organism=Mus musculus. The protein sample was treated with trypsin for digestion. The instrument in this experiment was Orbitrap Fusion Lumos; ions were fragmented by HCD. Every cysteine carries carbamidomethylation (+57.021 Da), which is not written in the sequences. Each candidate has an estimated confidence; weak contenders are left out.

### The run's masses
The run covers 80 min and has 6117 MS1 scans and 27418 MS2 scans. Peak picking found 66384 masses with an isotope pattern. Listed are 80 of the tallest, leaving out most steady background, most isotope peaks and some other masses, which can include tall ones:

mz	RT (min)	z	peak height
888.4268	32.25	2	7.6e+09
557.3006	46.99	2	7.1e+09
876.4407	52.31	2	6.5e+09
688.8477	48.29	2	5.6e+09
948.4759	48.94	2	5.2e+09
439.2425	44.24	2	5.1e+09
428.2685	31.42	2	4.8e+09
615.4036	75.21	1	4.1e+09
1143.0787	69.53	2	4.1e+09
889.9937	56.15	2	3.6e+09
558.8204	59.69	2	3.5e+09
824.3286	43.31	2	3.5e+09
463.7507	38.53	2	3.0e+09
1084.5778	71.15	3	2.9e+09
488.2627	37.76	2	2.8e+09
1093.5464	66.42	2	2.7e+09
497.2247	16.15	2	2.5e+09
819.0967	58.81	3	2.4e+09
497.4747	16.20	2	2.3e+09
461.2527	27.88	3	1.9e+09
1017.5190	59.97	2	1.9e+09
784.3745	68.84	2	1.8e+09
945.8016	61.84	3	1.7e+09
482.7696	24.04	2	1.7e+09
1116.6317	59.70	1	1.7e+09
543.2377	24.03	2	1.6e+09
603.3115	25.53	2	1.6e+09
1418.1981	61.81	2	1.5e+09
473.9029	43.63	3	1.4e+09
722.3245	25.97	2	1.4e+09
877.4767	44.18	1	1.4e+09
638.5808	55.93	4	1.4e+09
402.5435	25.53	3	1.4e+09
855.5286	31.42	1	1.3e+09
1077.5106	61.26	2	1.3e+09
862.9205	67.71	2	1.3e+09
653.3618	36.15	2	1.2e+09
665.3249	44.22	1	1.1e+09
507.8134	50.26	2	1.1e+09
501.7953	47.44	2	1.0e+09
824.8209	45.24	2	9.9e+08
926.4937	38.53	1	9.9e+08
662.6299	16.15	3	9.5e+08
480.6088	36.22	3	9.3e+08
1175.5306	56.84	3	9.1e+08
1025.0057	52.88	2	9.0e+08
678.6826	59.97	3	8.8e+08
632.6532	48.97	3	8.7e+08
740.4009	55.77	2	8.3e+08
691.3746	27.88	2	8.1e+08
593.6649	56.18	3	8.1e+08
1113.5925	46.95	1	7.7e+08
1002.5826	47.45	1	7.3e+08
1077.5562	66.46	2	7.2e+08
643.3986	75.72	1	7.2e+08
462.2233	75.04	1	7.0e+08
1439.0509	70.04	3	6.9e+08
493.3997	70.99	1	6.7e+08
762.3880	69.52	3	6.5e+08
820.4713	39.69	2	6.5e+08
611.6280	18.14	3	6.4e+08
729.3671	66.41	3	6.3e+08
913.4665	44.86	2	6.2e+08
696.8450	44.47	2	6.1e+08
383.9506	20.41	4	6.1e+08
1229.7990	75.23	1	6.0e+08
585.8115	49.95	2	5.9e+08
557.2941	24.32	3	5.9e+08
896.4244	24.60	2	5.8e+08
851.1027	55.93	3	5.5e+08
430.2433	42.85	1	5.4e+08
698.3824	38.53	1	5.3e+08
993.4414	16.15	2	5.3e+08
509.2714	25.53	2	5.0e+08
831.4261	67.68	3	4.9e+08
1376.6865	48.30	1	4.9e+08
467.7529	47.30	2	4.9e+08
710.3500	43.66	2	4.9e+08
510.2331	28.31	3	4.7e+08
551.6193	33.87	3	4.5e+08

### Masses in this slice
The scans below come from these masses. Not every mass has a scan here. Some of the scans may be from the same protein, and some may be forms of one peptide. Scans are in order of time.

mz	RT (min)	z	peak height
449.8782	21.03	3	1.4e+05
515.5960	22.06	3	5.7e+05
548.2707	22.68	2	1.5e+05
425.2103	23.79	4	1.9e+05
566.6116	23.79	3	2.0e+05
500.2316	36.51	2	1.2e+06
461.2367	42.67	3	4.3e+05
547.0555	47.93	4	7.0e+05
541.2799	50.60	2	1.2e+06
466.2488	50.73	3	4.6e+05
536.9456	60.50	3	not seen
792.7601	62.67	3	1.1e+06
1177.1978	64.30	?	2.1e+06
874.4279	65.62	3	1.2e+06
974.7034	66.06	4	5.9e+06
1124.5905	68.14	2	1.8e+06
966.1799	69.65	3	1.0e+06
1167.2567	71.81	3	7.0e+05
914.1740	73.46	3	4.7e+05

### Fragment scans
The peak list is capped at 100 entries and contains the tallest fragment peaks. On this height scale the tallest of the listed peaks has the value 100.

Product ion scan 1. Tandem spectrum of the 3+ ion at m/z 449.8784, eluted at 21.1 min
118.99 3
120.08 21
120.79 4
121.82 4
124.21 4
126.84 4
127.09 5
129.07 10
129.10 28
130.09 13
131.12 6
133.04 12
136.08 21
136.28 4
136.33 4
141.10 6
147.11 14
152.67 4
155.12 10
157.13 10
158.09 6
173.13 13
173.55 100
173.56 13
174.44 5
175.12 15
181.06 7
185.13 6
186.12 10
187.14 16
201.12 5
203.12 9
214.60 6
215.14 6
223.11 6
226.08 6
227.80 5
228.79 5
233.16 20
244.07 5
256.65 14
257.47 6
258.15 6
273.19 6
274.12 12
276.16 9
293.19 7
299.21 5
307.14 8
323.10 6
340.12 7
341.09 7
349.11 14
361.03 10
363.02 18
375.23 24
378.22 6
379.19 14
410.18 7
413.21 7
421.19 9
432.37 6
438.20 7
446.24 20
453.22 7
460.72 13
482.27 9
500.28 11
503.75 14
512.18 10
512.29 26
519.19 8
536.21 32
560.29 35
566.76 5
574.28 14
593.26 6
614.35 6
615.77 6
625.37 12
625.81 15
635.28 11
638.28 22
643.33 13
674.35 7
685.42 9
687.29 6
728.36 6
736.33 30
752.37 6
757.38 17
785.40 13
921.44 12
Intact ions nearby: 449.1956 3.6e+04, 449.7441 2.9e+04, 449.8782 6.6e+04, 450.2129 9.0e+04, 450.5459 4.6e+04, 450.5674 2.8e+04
Hits: {"QNNAYNMHSIR": 0.99}
From: Serine/threonine-protein phosphatase 2A 56 kDa regulatory subunit alpha isoform (Ppp2r5a, Q6PD03)
Ion assignments: y1 +R (175.12), y3 +SI (375.23), y4 +H (512.29), y4(2+) (256.65), y5 +M (643.33), y6 +N (757.38), y6(2+) (379.19), y7(2+) +Y (460.72), y1-NH3 (158.09), b2-NH3 (226.08), b3-NH3 (340.12), b4-H2O (410.18), b6-H2O (687.29), imm. Y (136.08)

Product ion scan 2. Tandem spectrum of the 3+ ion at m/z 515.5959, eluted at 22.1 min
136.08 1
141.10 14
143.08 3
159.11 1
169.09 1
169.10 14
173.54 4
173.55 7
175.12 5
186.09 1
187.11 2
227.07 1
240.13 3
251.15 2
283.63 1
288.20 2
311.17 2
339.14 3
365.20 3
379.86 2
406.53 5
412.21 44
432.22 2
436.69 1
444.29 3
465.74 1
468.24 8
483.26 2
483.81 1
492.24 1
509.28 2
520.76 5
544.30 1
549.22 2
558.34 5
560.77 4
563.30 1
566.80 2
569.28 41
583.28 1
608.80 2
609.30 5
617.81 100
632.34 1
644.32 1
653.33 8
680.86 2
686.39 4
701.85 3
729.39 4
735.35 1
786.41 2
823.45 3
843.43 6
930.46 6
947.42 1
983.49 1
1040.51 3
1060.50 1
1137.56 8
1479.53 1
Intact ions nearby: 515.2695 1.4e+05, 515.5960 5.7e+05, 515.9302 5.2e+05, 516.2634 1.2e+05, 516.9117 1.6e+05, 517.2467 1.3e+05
Hits: {"AAPAPPGCHQNGVIR": 0.99}
From: Unconventional myosin-Ie (Myo1e, E9Q634)
Ion assignments: y1 +R (175.12), y2 +I (288.20), y4 +GV (444.29), y5 +N (558.34), y6 +Q (686.39), y7 +H (823.45), y8(2+) +C (492.24), y9 +G (1040.51), y9(2+) (520.76), y10 +P (1137.56), y10(2+) (569.28), y11(2+) +P (617.81), y12(2+) +A (653.33), y13(2+) +P (701.85), y13(3+) (468.24), b2 +AA (143.08), b3 +P (240.13), b4 +A (311.17), y10-NH3(2+) (560.77), y11-NH3(2+) (609.30), internal AP-CO (141.10), internal AP (169.10), internal PPGCH (549.22)

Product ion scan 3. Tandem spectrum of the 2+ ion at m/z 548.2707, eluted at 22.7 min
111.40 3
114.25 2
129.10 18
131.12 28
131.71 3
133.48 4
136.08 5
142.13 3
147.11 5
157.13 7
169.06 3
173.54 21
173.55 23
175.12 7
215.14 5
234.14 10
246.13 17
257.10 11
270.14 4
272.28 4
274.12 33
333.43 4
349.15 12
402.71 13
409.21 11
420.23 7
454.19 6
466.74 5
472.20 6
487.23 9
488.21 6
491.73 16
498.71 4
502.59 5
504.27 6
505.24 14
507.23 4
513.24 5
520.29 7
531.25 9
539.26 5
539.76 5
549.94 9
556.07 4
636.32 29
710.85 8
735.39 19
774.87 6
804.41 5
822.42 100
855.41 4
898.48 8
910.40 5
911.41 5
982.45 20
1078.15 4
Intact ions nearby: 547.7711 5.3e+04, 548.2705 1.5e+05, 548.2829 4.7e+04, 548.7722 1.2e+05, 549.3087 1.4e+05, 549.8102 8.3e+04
Hits: {"LCSVSSEVSK": 0.99}
From: Adhesion G protein-coupled receptor E1 (Adgre1, Q61549)
Ion assignments: y1 +K (147.11), y2 +S (234.14), y6 (636.32), y7 +V (735.39), y8 +S (822.42), y9 +C (982.45), y9(2+) (491.73), b2 +LC (274.12), y1-H2O (129.10), y8-H2O (804.41), y8-H2O(2+) (402.71), a2 (246.13), precursor-NH3(2+) (539.76)

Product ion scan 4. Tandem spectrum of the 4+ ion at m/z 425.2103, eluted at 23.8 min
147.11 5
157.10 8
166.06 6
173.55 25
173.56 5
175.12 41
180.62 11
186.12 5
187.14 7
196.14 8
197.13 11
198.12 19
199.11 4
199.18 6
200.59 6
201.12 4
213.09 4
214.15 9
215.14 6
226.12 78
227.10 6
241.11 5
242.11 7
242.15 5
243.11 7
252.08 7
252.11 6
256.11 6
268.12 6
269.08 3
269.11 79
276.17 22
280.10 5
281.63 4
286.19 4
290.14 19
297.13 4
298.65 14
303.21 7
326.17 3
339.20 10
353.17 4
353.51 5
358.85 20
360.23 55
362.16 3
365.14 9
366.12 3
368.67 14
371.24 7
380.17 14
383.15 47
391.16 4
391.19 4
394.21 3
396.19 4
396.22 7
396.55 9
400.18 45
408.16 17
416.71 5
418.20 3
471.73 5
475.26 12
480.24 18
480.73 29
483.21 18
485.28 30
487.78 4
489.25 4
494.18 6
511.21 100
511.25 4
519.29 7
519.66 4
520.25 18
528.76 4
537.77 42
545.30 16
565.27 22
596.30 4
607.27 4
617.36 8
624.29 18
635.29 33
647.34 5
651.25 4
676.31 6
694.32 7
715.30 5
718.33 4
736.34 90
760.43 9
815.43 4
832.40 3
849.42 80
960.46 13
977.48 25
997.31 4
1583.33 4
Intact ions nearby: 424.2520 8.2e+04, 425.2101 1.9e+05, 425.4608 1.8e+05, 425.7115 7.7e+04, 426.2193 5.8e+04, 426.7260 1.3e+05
Hits: {"MHNQIPQITCDGKR": 0.99}
From: ATP-dependent RNA helicase DDX1 (Ddx1, Q91VR5)
Ion assignments: y1 +R (175.12), y2 +K (303.21), y3 +G (360.23), y3(2+) (180.62), y4 +D (475.26), y5 +C (635.29), y6 +T (736.34), y6(2+) (368.67), y7 +I (849.42), y8 +Q (977.48), y8(2+) (489.25), y9(2+) +P (537.77), y9(3+) (358.85), b2 +MH (269.11), b3 +N (383.15), b4 +Q (511.21), b4(2+) (256.11), b5 +I (624.29), y2-NH3 (286.19), y6-H2O (718.33), y7-NH3 (832.40), y8-NH3 (960.46), y8-H2O(2+) (480.24), y8-NH3(2+) (480.73), y9-H2O(2+) (528.76), b3-H2O (365.14), b3-NH3 (366.12), b4-NH3 (494.18), b5-NH3 (607.27), a2 (241.11), a4 (483.21), a5 (596.30), internal GK (186.12), internal IT-CO (187.14), internal IT-H2O (197.13), internal PQ-CO (198.12), internal QI-CO (214.15), internal IT (215.14), internal PQ (226.12), internal QI (242.15), internal NQ (243.11), internal HN (252.11), internal QIP (339.20), internal HNQ (380.17), internal PQITCD (715.30)

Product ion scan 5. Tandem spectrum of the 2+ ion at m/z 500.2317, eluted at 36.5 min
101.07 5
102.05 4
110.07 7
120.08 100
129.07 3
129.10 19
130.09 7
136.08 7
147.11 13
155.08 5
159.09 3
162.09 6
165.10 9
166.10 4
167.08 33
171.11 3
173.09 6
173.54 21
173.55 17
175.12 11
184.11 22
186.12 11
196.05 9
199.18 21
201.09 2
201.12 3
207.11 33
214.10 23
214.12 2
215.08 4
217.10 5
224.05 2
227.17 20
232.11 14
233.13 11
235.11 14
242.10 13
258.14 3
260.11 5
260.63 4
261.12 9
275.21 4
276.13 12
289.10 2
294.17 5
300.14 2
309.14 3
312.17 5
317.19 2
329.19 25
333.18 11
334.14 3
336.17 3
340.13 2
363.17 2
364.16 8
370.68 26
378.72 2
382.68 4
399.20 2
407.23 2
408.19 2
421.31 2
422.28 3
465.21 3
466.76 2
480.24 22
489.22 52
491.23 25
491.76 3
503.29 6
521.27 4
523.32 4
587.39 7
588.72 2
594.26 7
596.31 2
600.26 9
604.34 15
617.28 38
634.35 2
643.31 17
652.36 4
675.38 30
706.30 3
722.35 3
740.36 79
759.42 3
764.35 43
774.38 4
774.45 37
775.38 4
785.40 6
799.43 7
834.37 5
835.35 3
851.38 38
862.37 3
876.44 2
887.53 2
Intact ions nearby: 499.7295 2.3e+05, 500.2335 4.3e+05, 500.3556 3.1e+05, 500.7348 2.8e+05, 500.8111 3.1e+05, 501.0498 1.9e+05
Hits: {"QMPYFGEK": 0.90}
From: Unconventional myosin-Ie (Myo1e, E9Q634)
Ion assignments: y1 +K (147.11), y3 +GE (333.18), y4 +F (480.24), y5 +Y (643.31), y6 +P (740.36), y6(2+) (370.68), b2 +QM (260.11), y1-H2O (129.10), y1-NH3 (130.09), y2-H2O (258.14), y6-H2O (722.35), b2-H2O (242.10), b3-NH3 (340.13), b6-H2O (706.30), a1 (101.07), a2 (232.11), precursor-H2O(2+) (491.23), internal FGE (334.14), internal PYF (408.19), internal PYFG (465.21), internal PYFGE (594.26), imm. E (102.05), imm. F (120.08), imm. Y (136.08)
Likely also present: LLVATSVAAR/2 at m/z 500.81, with y1 (175.12), b2 (227.17), y3 (317.19), y5 (503.29), y6 (604.34), y7 (675.38), y8 (774.45), y9 (887.53)

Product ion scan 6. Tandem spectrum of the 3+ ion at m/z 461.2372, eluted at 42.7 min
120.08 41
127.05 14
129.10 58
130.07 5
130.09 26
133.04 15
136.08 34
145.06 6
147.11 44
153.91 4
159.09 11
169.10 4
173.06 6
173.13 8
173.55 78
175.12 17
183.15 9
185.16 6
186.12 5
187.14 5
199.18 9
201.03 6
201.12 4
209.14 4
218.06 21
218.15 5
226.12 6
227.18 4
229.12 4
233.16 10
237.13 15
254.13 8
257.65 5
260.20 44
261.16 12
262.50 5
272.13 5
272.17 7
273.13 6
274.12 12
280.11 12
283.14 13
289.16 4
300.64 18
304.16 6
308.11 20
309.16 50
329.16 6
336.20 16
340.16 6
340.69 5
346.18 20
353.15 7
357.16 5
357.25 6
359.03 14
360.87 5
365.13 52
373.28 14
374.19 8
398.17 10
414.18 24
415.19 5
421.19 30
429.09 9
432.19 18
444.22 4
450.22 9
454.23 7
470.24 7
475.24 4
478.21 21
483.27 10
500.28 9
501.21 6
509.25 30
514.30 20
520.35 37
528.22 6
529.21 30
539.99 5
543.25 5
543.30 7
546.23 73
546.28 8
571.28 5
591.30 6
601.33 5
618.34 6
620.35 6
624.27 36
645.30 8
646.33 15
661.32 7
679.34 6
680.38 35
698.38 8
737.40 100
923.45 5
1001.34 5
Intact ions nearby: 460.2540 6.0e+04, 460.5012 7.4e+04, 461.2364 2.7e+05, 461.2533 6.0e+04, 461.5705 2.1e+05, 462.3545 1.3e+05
Hits: {"GDKMNVGCFIIK": 0.99}
From: Adhesion G protein-coupled receptor E1 (Adgre1, Q61549)
Ion assignments: y1 +K (147.11), y2 +I (260.20), y3 +I (373.28), y3(2+) (187.14), y4 +F (520.35), y5 +C (680.38), y5(2+) (340.69), y6 +G (737.40), b2 +GD (173.06), b4 +KM (432.19), b5 +N (546.23), b6 +V (645.30), y1-H2O (129.10), y1-NH3 (130.09), b3-H2O (283.14), b4-H2O (414.18), b5-H2O (528.22), b5-NH3 (529.21), a2 (145.06), internal GCF (365.13), internal KMN (374.19), internal CFI (421.19), internal GCFI (478.21), imm. F (120.08), imm. C(cam) (133.04)

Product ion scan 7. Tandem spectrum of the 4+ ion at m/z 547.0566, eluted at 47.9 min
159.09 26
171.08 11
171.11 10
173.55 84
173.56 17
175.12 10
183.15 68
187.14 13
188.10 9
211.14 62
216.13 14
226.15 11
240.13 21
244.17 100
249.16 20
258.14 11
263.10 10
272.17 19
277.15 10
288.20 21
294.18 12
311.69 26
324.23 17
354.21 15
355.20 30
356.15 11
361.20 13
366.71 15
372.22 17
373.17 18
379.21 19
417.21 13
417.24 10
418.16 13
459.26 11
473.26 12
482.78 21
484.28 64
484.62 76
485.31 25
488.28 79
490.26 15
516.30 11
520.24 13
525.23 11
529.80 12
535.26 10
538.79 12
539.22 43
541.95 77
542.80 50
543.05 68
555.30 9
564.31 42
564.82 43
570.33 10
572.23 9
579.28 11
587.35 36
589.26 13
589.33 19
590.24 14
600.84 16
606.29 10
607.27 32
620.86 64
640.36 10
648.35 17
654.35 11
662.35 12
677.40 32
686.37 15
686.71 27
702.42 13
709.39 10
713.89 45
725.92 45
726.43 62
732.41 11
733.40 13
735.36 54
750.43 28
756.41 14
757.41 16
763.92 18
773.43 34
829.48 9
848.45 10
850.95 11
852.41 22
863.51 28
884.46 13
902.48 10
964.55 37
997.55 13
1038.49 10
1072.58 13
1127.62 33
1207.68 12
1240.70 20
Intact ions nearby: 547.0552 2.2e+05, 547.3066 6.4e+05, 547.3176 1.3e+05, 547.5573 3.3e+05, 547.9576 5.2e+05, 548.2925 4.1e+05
Hits: {"KEDFSKPIIYTLQHIQPK": 0.99}
From: Adhesion G protein-coupled receptor E1 (Adgre1, Q61549)
Ion assignments: y2 +PK (244.17), y3 +Q (372.22), y4 +I (485.31), y5(2+) +H (311.69), y6 +Q (750.43), y7 +L (863.51), y8 +T (964.55), y8(2+) (482.78), y9 +Y (1127.62), y9(2+) (564.31), y10 +I (1240.70), y10(2+) (620.86), y11(2+) +I (677.40), y12(2+) +P (725.92), y12(3+) (484.28), y17(3+) (686.37), b2 +KE (258.14), b3 +D (373.17), b4 +F (520.24), b5 +S (607.27), b6 +K (735.36), b8(2+) +PI (473.26), b9(2+) +I (529.80), b14(2+) (850.95), y2-H2O (226.15), y3-H2O (354.21), y3-NH3 (355.20), y6-NH3 (733.40), b2-H2O (240.13), b3-NH3 (356.15), b5-H2O (589.26), b5-NH3 (590.24), b12-H2O(2+) (709.39), a5 (579.28), precursor-NH3(4+) (542.80), internal PII (324.23), internal LQH (379.21), y12(3+) isotope (484.62), precursor-NH3(4+) isotope (543.05), y9(2+) isotope (564.82), y17(3+) isotope (686.71), y12(2+) isotope (726.43)
Likely also present: QSPEKGLEWVAEIR/3 at m/z 547.96, with y1 (175.12), y2 (288.20), y3 (417.24), y4 (488.28), y5 (587.35), y6 (773.43), y9 (1072.58)

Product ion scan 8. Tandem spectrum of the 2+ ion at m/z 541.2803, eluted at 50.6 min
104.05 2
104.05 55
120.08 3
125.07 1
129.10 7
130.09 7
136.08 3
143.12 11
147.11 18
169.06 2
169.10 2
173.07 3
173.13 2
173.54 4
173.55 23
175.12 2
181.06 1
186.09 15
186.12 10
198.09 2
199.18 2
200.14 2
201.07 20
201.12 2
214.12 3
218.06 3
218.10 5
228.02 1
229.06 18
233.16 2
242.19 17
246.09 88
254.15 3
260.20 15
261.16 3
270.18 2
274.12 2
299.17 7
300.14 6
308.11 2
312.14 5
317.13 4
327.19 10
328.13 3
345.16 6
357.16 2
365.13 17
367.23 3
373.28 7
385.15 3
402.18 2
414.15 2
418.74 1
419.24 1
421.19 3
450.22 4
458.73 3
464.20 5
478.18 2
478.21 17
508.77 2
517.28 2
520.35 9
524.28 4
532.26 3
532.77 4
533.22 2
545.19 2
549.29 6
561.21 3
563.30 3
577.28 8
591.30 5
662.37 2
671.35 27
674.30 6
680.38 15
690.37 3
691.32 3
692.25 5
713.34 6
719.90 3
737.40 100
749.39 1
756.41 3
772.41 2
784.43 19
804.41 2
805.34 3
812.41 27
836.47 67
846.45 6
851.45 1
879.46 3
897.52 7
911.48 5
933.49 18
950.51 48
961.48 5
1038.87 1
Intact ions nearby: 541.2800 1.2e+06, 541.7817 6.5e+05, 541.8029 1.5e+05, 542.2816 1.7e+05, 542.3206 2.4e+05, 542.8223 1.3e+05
Relative to scan 6, this peptide measures about 300.14 Da lighter. Recurring here: scan 6's y1, y2, y3, y4, y5 and y6. Shifted by that mass: scan 6's b5 to 246.09 (b2 here), b6 to 345.16 (b3 here).
Hits: {"MNVGCFIIK": 0.99}
From: Adhesion G protein-coupled receptor E1 (Adgre1, Q61549)
Ion assignments: y1 +K (147.11), y2 +I (260.20), y3 +I (373.28), y4 +F (520.35), y5 +C (680.38), y6 +G (737.40), y7 +V (836.47), y7(2+) (418.74), y8 +N (950.51), b2 +MN (246.09), b3 +V (345.16), b4 +G (402.18), y1-H2O (129.10), y1-NH3 (130.09), y2-H2O (242.19), y8-NH3 (933.49), b2-NH3 (229.06), b3-NH3 (328.13), b4-NH3 (385.15), b5-NH3 (545.19), b6-NH3 (692.25), b7-NH3 (805.34), a2 (218.10), precursor-NH3(2+) (532.77), internal NV-CO (186.12), internal NV (214.12), internal GC (218.06), internal FI-CO (233.16), internal FI (261.16), internal CF (308.11), internal VGC (317.13), internal GCF (365.13), internal CFI (421.19), internal VGCF (464.20), internal GCFI (478.21), imm. M (104.05), imm. F (120.08), y7(2+) isotope (419.24)

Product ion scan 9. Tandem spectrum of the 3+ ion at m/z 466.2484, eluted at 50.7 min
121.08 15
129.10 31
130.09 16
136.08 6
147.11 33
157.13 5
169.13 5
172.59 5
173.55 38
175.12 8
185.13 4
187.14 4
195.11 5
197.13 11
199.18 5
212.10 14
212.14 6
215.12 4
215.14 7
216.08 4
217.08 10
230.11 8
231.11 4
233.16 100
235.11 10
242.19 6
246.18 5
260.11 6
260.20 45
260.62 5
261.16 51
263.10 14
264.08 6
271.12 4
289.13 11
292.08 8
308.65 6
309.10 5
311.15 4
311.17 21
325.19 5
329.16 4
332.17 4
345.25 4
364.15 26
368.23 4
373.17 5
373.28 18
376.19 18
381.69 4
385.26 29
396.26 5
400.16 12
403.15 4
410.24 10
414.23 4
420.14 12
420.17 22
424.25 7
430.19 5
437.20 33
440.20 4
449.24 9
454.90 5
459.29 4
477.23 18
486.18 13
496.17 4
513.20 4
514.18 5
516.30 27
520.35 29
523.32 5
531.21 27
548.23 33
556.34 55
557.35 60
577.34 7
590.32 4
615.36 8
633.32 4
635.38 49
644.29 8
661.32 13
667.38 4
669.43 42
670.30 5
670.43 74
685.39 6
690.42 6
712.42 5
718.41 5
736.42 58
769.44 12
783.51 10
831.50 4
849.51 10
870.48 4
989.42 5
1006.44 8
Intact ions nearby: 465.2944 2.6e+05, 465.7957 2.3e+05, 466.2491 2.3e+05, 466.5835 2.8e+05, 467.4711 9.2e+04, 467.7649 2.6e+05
Hits: {"KCMQLTDFILK": 0.99}
From: Large ribosomal subunit protein eL14 (Rpl14, Q9CR57)
Ion assignments: y1 +K (147.11), y2 +L (260.20), y3 +I (373.28), y3(2+) (187.14), y4 +F (520.35), y5 +D (635.38), y6 +T (736.42), y7 +L (849.51), b2 +KC (289.13), b3 +M (420.17), b4 +Q (548.23), b5 +L (661.32), b6(2+) +T (381.69), y1-H2O (129.10), y1-NH3 (130.09), y2-H2O (242.19), y6-H2O (718.41), y7-H2O (831.50), b2-H2O (271.12), b3-NH3 (403.15), b4-NH3 (531.21), b5-NH3 (644.29), b6-NH3(2+) (373.17), b7-H2O(2+) (430.19), b8-H2O (1006.44), a5 (633.32), internal TDF (364.15), internal DFI (376.19), internal CMQ (420.14), internal LTDF (477.23)

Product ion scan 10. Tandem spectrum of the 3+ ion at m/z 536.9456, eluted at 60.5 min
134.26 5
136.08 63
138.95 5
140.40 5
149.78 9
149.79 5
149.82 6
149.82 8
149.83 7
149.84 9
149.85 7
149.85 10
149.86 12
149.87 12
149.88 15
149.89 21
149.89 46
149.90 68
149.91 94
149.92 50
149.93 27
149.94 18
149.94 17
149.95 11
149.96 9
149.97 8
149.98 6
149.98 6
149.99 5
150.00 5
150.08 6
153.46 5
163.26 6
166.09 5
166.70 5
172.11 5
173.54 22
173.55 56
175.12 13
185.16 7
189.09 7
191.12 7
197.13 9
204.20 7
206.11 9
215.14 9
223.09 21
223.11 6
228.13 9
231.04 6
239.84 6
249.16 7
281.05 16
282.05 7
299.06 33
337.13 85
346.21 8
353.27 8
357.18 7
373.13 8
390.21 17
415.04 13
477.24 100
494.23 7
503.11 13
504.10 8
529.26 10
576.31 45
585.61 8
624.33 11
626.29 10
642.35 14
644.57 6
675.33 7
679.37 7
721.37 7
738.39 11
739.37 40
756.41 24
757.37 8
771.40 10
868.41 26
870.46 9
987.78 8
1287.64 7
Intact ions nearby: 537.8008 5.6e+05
Hits: {"ATLNELVEYVSTNR": 0.99}
From: Serine/threonine-protein phosphatase 2A 56 kDa regulatory subunit alpha isoform (Ppp2r5a, Q6PD03)
Ion assignments: y1 +R (175.12), y3 +TN (390.21), y4 +S (477.24), y5 +V (576.31), y6 +Y (739.37), y7 +E (868.41), b5 (529.26), b6 +L (642.35), b8 +VE (870.46), y6-H2O (721.37), b6-H2O (624.33), internal LNE (357.18), imm. Y (136.08)

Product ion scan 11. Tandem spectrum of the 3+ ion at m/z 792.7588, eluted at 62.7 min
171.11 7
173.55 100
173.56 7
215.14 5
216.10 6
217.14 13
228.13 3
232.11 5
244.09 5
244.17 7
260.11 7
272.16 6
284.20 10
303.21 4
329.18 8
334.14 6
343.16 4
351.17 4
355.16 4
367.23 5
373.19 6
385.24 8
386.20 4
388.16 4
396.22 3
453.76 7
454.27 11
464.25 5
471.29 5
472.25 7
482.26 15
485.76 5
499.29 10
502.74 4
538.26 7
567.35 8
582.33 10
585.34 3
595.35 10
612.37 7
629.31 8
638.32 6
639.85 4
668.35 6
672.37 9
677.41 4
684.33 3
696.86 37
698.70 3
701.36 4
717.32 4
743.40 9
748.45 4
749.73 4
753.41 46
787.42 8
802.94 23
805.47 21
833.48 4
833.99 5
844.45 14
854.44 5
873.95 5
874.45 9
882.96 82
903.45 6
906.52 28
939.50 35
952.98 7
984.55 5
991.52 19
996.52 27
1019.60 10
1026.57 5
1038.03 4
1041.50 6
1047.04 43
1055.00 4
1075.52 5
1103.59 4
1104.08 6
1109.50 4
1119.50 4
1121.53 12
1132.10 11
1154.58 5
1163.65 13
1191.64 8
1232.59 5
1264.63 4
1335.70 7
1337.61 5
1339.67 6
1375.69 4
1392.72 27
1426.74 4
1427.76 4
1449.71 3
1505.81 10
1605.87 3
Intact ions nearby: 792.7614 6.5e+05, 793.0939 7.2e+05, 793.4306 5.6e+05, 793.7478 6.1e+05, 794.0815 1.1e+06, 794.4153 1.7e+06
Hits: {"LGITNLCVIGGDGSLTGANLFRK": 0.99}
From: ATP-dependent 6-phosphofructokinase, platelet type (Pfkp, Q9WUA3)
Ion assignments: y2 +RK (303.21), y5 +NLF (677.41), y6 +A (748.45), y7 +G (805.47), y8 +T (906.52), y8(2+) (453.76), y9 +L (1019.60), y11 +GS (1163.65), y11(2+) (582.33), y12(2+) +D (639.85), y13 +G (1335.70), y13(2+) (668.35), y14 +G (1392.72), y14(2+) (696.86), y15 +I (1505.81), y15(2+) (753.41), y16(2+) +V (802.94), y17(2+) +C (882.96), y18(2+) +L (939.50), y19(2+) +N (996.52), y20(2+) +T (1047.04), y21(2+) +I (1103.59), y22(2+) +G (1132.10), b2 +LG (171.11), b3 +I (284.20), b4 +T (385.24), b5 +N (499.29), b6 +L (612.37), b9 +CVI (984.55), y14-NH3 (1375.69), y17-H2O(2+) (873.95), y17-NH3(2+) (874.45), y20-H2O(2+) (1038.03), b4-H2O (367.23), b5-NH3 (482.26), b6-NH3 (595.35), b8-NH3 (854.44), b14-H2O (1339.67), a5 (471.29), internal IT (215.14), internal TN (216.10), internal NL (228.13), internal CV-CO (232.11), internal CV (260.11), internal GIT (272.16), internal ITN (329.18), internal IGGD (343.16), internal LCV (373.19), internal GITN (386.20), internal NLC (388.16), y21(2+) isotope (1104.08)
Likely also present: NFSGKDNIQALSIFTASLPEAR/3 at m/z 793.75, with y4 (472.25), y5 (585.34), y6 (672.37), y7 (743.40), y8 (844.45), y9 (991.52), y11 (1191.64)

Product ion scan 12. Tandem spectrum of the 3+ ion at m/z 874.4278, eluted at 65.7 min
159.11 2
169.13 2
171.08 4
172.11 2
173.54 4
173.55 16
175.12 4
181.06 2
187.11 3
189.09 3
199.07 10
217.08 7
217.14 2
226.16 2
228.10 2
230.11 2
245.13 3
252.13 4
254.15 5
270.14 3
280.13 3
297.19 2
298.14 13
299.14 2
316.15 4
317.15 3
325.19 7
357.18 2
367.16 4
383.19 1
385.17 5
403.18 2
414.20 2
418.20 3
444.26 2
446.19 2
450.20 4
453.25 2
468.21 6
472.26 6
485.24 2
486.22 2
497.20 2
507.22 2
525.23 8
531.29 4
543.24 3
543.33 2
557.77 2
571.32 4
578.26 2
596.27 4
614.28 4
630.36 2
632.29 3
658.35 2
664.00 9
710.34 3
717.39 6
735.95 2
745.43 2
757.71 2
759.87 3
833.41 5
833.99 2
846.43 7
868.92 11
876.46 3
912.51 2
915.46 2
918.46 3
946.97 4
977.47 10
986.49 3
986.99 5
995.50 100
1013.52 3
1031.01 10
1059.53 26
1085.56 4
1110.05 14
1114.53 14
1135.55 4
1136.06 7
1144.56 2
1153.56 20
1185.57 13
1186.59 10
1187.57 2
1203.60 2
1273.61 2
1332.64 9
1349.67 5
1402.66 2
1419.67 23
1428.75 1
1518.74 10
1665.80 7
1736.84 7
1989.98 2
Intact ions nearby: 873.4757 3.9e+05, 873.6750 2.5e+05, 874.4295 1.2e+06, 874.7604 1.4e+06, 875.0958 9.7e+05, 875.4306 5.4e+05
Hits: {"ESVSTGAPGVAFVSFAHMESVLNER": 0.99}
From: Adhesion G protein-coupled receptor E1 (Adgre1, Q61549)
Ion assignments: y1 +R (175.12), y3 +NE (418.20), y4 +L (531.29), y5 +V (630.36), y6 +S (717.39), y7 +E (846.43), y8 +M (977.47), y9 +H (1114.53), y9(2+) (557.77), y10 +A (1185.57), y11 +F (1332.64), y12 +S (1419.67), y12(2+) (710.34), y13 +V (1518.74), y13(2+) (759.87), y14 +F (1665.80), y14(2+) (833.41), y15 +A (1736.84), y15(2+) (868.92), y16(2+) +V (918.46), y17(2+) +G (946.97), y18 +P (1989.98), y18(2+) (995.50), y19(2+) +A (1031.01), y20(2+) +G (1059.53), y21(2+) +T (1110.05), y22(2+) +S (1153.56), b2 +ES (217.08), b3 +V (316.15), b4 +S (403.18), b7 +TGA (632.29), y18-H2O(2+) (986.49), y22-H2O(2+) (1144.56), b2-H2O (199.07), b3-H2O (298.14), b4-H2O (385.17), b5-H2O (486.22), b6-H2O (543.24), b7-H2O (614.28), a2 (189.09), internal SV-CO (159.11), internal SV (187.11), internal TGA (230.11), internal PGV (254.15), internal STGA (317.15), internal APGV (325.19), internal LNE (357.18), internal PGVAF (472.26), internal PGVAFV (571.32), y18-H2O(2+) isotope (986.99)

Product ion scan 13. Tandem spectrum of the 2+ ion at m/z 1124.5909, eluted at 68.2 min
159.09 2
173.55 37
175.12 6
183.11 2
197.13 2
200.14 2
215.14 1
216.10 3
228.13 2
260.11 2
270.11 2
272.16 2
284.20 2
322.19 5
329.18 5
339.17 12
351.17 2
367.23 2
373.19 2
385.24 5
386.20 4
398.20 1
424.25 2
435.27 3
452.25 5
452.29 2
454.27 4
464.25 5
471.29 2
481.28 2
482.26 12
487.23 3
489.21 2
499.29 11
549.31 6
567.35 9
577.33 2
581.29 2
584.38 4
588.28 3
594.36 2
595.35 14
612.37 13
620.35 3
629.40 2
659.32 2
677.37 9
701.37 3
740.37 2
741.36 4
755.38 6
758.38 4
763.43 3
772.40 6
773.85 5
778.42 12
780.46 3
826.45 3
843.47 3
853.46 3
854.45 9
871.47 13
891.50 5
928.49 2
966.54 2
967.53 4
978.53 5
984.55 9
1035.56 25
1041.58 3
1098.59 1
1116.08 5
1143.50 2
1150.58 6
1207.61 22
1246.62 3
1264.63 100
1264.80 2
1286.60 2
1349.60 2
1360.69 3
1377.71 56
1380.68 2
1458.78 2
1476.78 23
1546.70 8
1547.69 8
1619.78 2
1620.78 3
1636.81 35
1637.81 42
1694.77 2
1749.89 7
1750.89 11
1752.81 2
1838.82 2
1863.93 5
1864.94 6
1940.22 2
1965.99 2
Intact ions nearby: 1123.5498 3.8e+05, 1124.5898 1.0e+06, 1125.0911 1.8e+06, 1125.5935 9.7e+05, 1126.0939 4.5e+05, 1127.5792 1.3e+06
Against scan 11, the neutral mass is about 128.09 Da lighter. Recurring here: scan 11's b3, b4, b5, b6 and b9. Shifted by that mass: scan 11's y5 to 549.31 (y4 here), y6 to 620.35 (y5 here), y7 to 677.37 (y6 here), y8 to 778.42 (y7 here), y9 to 891.50 (y8 here).
Hits: {"LGITNLCVIGGDGSLTGANLFR": 0.99}
From: ATP-dependent 6-phosphofructokinase, platelet type (Pfkp, Q9WUA3)
Ion assignments: y1 +R (175.12), y2 +F (322.19), y3 +L (435.27), y4 +N (549.31), y5 +A (620.35), y6 +G (677.37), y7 +T (778.42), y8 +L (891.50), y9 +S (978.53), y10 +G (1035.56), y11 +D (1150.58), y12 +G (1207.61), y13 +G (1264.63), y14 +I (1377.71), y15 +V (1476.78), y16 +C (1636.81), y17 +L (1749.89), y18 +N (1863.93), b3 +LGI (284.20), b4 +T (385.24), b5 +N (499.29), b6 +L (612.37), b7 +C (772.40), b8 +V (871.47), b9 +I (984.55), b10 +G (1041.58), b11 +G (1098.59), y13-H2O (1246.62), y14-NH3 (1360.69), y16-NH3 (1619.78), b4-H2O (367.23), b5-H2O (481.28), b5-NH3 (482.26), b6-H2O (594.36), b6-NH3 (595.35), b7-NH3 (755.38), b8-H2O (853.46), b8-NH3 (854.45), b9-H2O (966.54), b9-NH3 (967.53), a5 (471.29), a6 (584.38), a8 (843.47), precursor-NH3(2+) (1116.08), internal IT-H2O (197.13), internal NL-CO (200.14), internal IT (215.14), internal TN (216.10), internal NL (228.13), internal CV (260.11), internal GIT (272.16), internal ITN (329.18), internal LCV (373.19), internal GITN (386.20), internal NLCV (487.23), internal TNLC (489.21), y16-NH3 isotope (1620.78), y16 isotope (1637.81), y17 isotope (1750.89), y18 isotope (1864.94)

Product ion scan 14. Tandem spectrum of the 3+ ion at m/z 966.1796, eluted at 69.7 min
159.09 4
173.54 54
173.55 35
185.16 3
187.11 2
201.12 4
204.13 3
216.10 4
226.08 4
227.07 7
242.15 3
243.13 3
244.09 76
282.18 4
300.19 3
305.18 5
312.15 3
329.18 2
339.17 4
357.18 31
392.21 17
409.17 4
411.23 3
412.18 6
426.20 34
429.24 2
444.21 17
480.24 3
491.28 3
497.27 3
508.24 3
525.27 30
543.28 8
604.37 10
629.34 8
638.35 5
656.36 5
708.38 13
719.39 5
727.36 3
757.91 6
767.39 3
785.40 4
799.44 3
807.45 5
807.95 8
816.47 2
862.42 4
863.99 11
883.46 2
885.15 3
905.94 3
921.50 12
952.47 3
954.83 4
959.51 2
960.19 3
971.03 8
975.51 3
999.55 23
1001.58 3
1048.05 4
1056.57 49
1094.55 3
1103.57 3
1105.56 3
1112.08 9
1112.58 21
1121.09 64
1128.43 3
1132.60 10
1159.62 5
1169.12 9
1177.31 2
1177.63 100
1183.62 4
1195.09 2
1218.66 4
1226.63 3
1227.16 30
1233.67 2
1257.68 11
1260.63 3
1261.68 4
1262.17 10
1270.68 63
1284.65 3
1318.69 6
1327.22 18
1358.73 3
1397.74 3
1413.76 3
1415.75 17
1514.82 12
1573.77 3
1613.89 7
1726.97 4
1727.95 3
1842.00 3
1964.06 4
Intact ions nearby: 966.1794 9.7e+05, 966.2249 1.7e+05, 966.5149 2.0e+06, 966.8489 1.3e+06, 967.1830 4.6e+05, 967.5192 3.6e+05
Hits: no peptide assigned

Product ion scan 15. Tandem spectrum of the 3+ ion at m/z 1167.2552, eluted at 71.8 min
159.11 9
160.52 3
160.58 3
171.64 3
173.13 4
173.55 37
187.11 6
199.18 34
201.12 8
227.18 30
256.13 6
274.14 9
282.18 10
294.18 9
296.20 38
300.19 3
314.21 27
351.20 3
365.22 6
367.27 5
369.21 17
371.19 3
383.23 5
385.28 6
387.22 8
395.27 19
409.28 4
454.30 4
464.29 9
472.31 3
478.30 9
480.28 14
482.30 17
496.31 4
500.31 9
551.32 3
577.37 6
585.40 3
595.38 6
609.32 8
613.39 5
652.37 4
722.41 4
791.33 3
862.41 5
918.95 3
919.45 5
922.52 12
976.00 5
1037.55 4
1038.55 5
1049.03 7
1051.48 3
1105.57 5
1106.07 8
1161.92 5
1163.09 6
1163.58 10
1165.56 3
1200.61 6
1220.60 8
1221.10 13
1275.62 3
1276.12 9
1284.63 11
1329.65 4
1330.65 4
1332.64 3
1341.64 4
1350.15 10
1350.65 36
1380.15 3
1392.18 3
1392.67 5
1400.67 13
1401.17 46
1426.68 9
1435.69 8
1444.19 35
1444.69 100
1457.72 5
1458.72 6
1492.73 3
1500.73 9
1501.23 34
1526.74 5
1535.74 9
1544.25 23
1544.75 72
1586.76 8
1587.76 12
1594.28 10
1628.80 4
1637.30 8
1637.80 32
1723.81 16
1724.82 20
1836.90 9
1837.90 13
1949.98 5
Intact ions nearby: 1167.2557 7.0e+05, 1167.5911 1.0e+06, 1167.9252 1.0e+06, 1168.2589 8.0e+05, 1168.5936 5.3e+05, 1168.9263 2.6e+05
Hits: {"ILSVSLSTMQDDIFILHEQEYDSLLESVFK": 0.99}
From: Unconventional myosin-Ie (Myo1e, E9Q634)
Ion assignments: y2 +FK (294.18), y4 +SV (480.28), y5 +E (609.32), y6 +L (722.41), y8 +SL (922.52), y9 +D (1037.55), y10 +Y (1200.61), y11 +E (1329.65), y12 +Q (1457.72), y13 +E (1586.76), y14 +H (1723.81), y14(2+) (862.41), y15 +L (1836.90), y15(2+) (918.95), y16 +I (1949.98), y17(2+) +F (1049.03), y18(2+) +I (1105.57), y19(2+) +D (1163.09), y20(2+) +D (1220.60), y21(2+) +Q (1284.63), y22(2+) +M (1350.15), y23(2+) +T (1400.67), y24(2+) +S (1444.19), y25(2+) +L (1500.73), y26(2+) +S (1544.25), y28(2+) +SV (1637.30), b2 +IL (227.18), b3 +S (314.21), b5 +VS (500.31), b6 +L (613.39), y21-H2O(2+) (1275.62), y21-NH3(2+) (1276.12), y22-NH3(2+) (1341.64), y24-NH3(2+) (1435.69), y26-NH3(2+) (1535.74), y28-NH3(2+) (1628.80), b3-H2O (296.20), b4-H2O (395.27), b5-H2O (482.30), b6-H2O (595.38), a2 (199.18), a5 (472.31), a6 (585.40), internal SV-CO (159.11), internal LS-CO (173.13), internal SV (187.11), internal LS (201.12), internal SVS-H2O (256.13), internal SVS (274.14), internal LSV-H2O (282.18), internal LSV (300.19), internal LSVS (387.22), y15(2+) isotope (919.45), y9 isotope (1038.55), y18(2+) isotope (1106.07), y19(2+) isotope (1163.58), y20(2+) isotope (1221.10), y11 isotope (1330.65), y24(2+) isotope (1444.69), y12 isotope (1458.72), y26(2+) isotope (1544.75), y13 isotope (1587.76), y14 isotope (1724.82), y15 isotope (1837.90)

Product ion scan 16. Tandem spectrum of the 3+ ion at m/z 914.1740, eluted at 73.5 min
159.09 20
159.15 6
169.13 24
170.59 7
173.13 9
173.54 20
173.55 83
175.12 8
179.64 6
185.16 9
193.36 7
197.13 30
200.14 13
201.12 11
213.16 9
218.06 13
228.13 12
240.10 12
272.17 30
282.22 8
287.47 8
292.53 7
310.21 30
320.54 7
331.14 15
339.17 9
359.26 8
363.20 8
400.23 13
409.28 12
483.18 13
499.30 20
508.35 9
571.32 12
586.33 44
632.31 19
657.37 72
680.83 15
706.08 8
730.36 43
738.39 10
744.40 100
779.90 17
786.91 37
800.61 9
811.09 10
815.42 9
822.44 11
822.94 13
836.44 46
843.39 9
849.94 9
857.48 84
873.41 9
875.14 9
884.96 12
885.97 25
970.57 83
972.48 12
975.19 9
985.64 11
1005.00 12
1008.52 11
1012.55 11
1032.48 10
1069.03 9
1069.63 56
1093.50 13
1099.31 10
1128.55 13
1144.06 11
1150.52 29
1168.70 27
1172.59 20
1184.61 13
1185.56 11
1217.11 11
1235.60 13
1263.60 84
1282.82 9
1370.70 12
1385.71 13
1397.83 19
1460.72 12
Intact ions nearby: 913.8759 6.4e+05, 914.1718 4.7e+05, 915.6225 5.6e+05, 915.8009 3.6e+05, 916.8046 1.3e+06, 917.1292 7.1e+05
Hits: {"MLHLCAFGYGLPVLVVIISASVQPR": 0.99}
From: Adhesion G protein-coupled receptor E1 (Adgre1, Q61549)
Ion assignments: y1 +R (175.12), y2 +P (272.17), y3 +Q (400.23), y4 +V (499.30), y5 +S (586.33), y6 +A (657.37), y7 +S (744.40), y8 +I (857.48), y9 +I (970.57), y10 +V (1069.63), y11 +V (1168.70), b7 (873.41), b9 +GY (1093.50), b10 +G (1150.52), b11 +L (1263.60), b11(2+) (632.31), b12(2+) +P (680.83), b13(2+) +V (730.36), b14(2+) +L (786.91), b15(2+) +V (836.44), b16(2+) +V (885.97), internal PV-CO (169.13), internal IS-CO (173.13), internal VL-CO (185.16), internal PV (197.13), internal VQ-CO (200.14), internal IS (201.12), internal VL (213.16), internal VQ (228.13), internal LPV (310.21), internal PVLV (409.28), internal PVLVV (508.35)

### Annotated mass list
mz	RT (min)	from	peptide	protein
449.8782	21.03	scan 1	QNNAYNMHSIR	Ppp2r5a
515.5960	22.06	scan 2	AAPAPPGCHQNGVIR	Myo1e
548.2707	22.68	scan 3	LCSVSSEVSK	Adgre1
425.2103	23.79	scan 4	MHNQIPQITCDGKR	Ddx1
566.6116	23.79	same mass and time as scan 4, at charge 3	MHNQIPQITCDGKR	Ddx1
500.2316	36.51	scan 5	QMPYFGEK	Myo1e
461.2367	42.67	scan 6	GDKMNVGCFIIK	Adgre1
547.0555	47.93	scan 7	KEDFSKPIIYTLQHIQPK	Adgre1
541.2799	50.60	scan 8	MNVGCFIIK	Adgre1
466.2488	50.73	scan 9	KCMQLTDFILK	Rpl14
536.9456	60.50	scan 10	ATLNELVEYVSTNR	Ppp2r5a
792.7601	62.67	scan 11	LGITNLCVIGGDGSLTGANLFRK	Pfkp
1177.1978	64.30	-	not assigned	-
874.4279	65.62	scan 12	ESVSTGAPGVAFVSFAHMESVLNER	Adgre1
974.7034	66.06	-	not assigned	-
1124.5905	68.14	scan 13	LGITNLCVIGGDGSLTGANLFR	Pfkp
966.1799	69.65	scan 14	not assigned	-
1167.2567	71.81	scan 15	ILSVSLSTMQDDIFILHEQEYDSLLESVFK	Myo1e
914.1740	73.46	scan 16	MLHLCAFGYGLPVLVVIISASVQPR	Adgre1

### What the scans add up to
- Scans 1 and 10: 2 peptides of Serine/threonine-protein phosphatase 2A 56 kDa regulatory subunit alpha isoform (Ppp2r5a, Q6PD03). These scans cover residues 99-112 and 470-480 of its 486 residues.
- Scans 2, 5 and 15: 3 peptides of Unconventional myosin-Ie (Myo1e, E9Q634). These scans cover residues 64-71, 821-850 and 953-967 of its 1107 residues.
- Scans 3, 6, 7, 8, 12 and 16: 6 peptides of Adhesion G protein-coupled receptor E1 (Adgre1, Q61549). These scans cover residues 507-543, 570-587, 755-779 and 825-834 of its 931 residues.
- Scans 11 and 13: 2 peptides of ATP-dependent 6-phosphofructokinase, platelet type (Pfkp, Q9WUA3). These scans cover residues 116-138 of its 784 residues.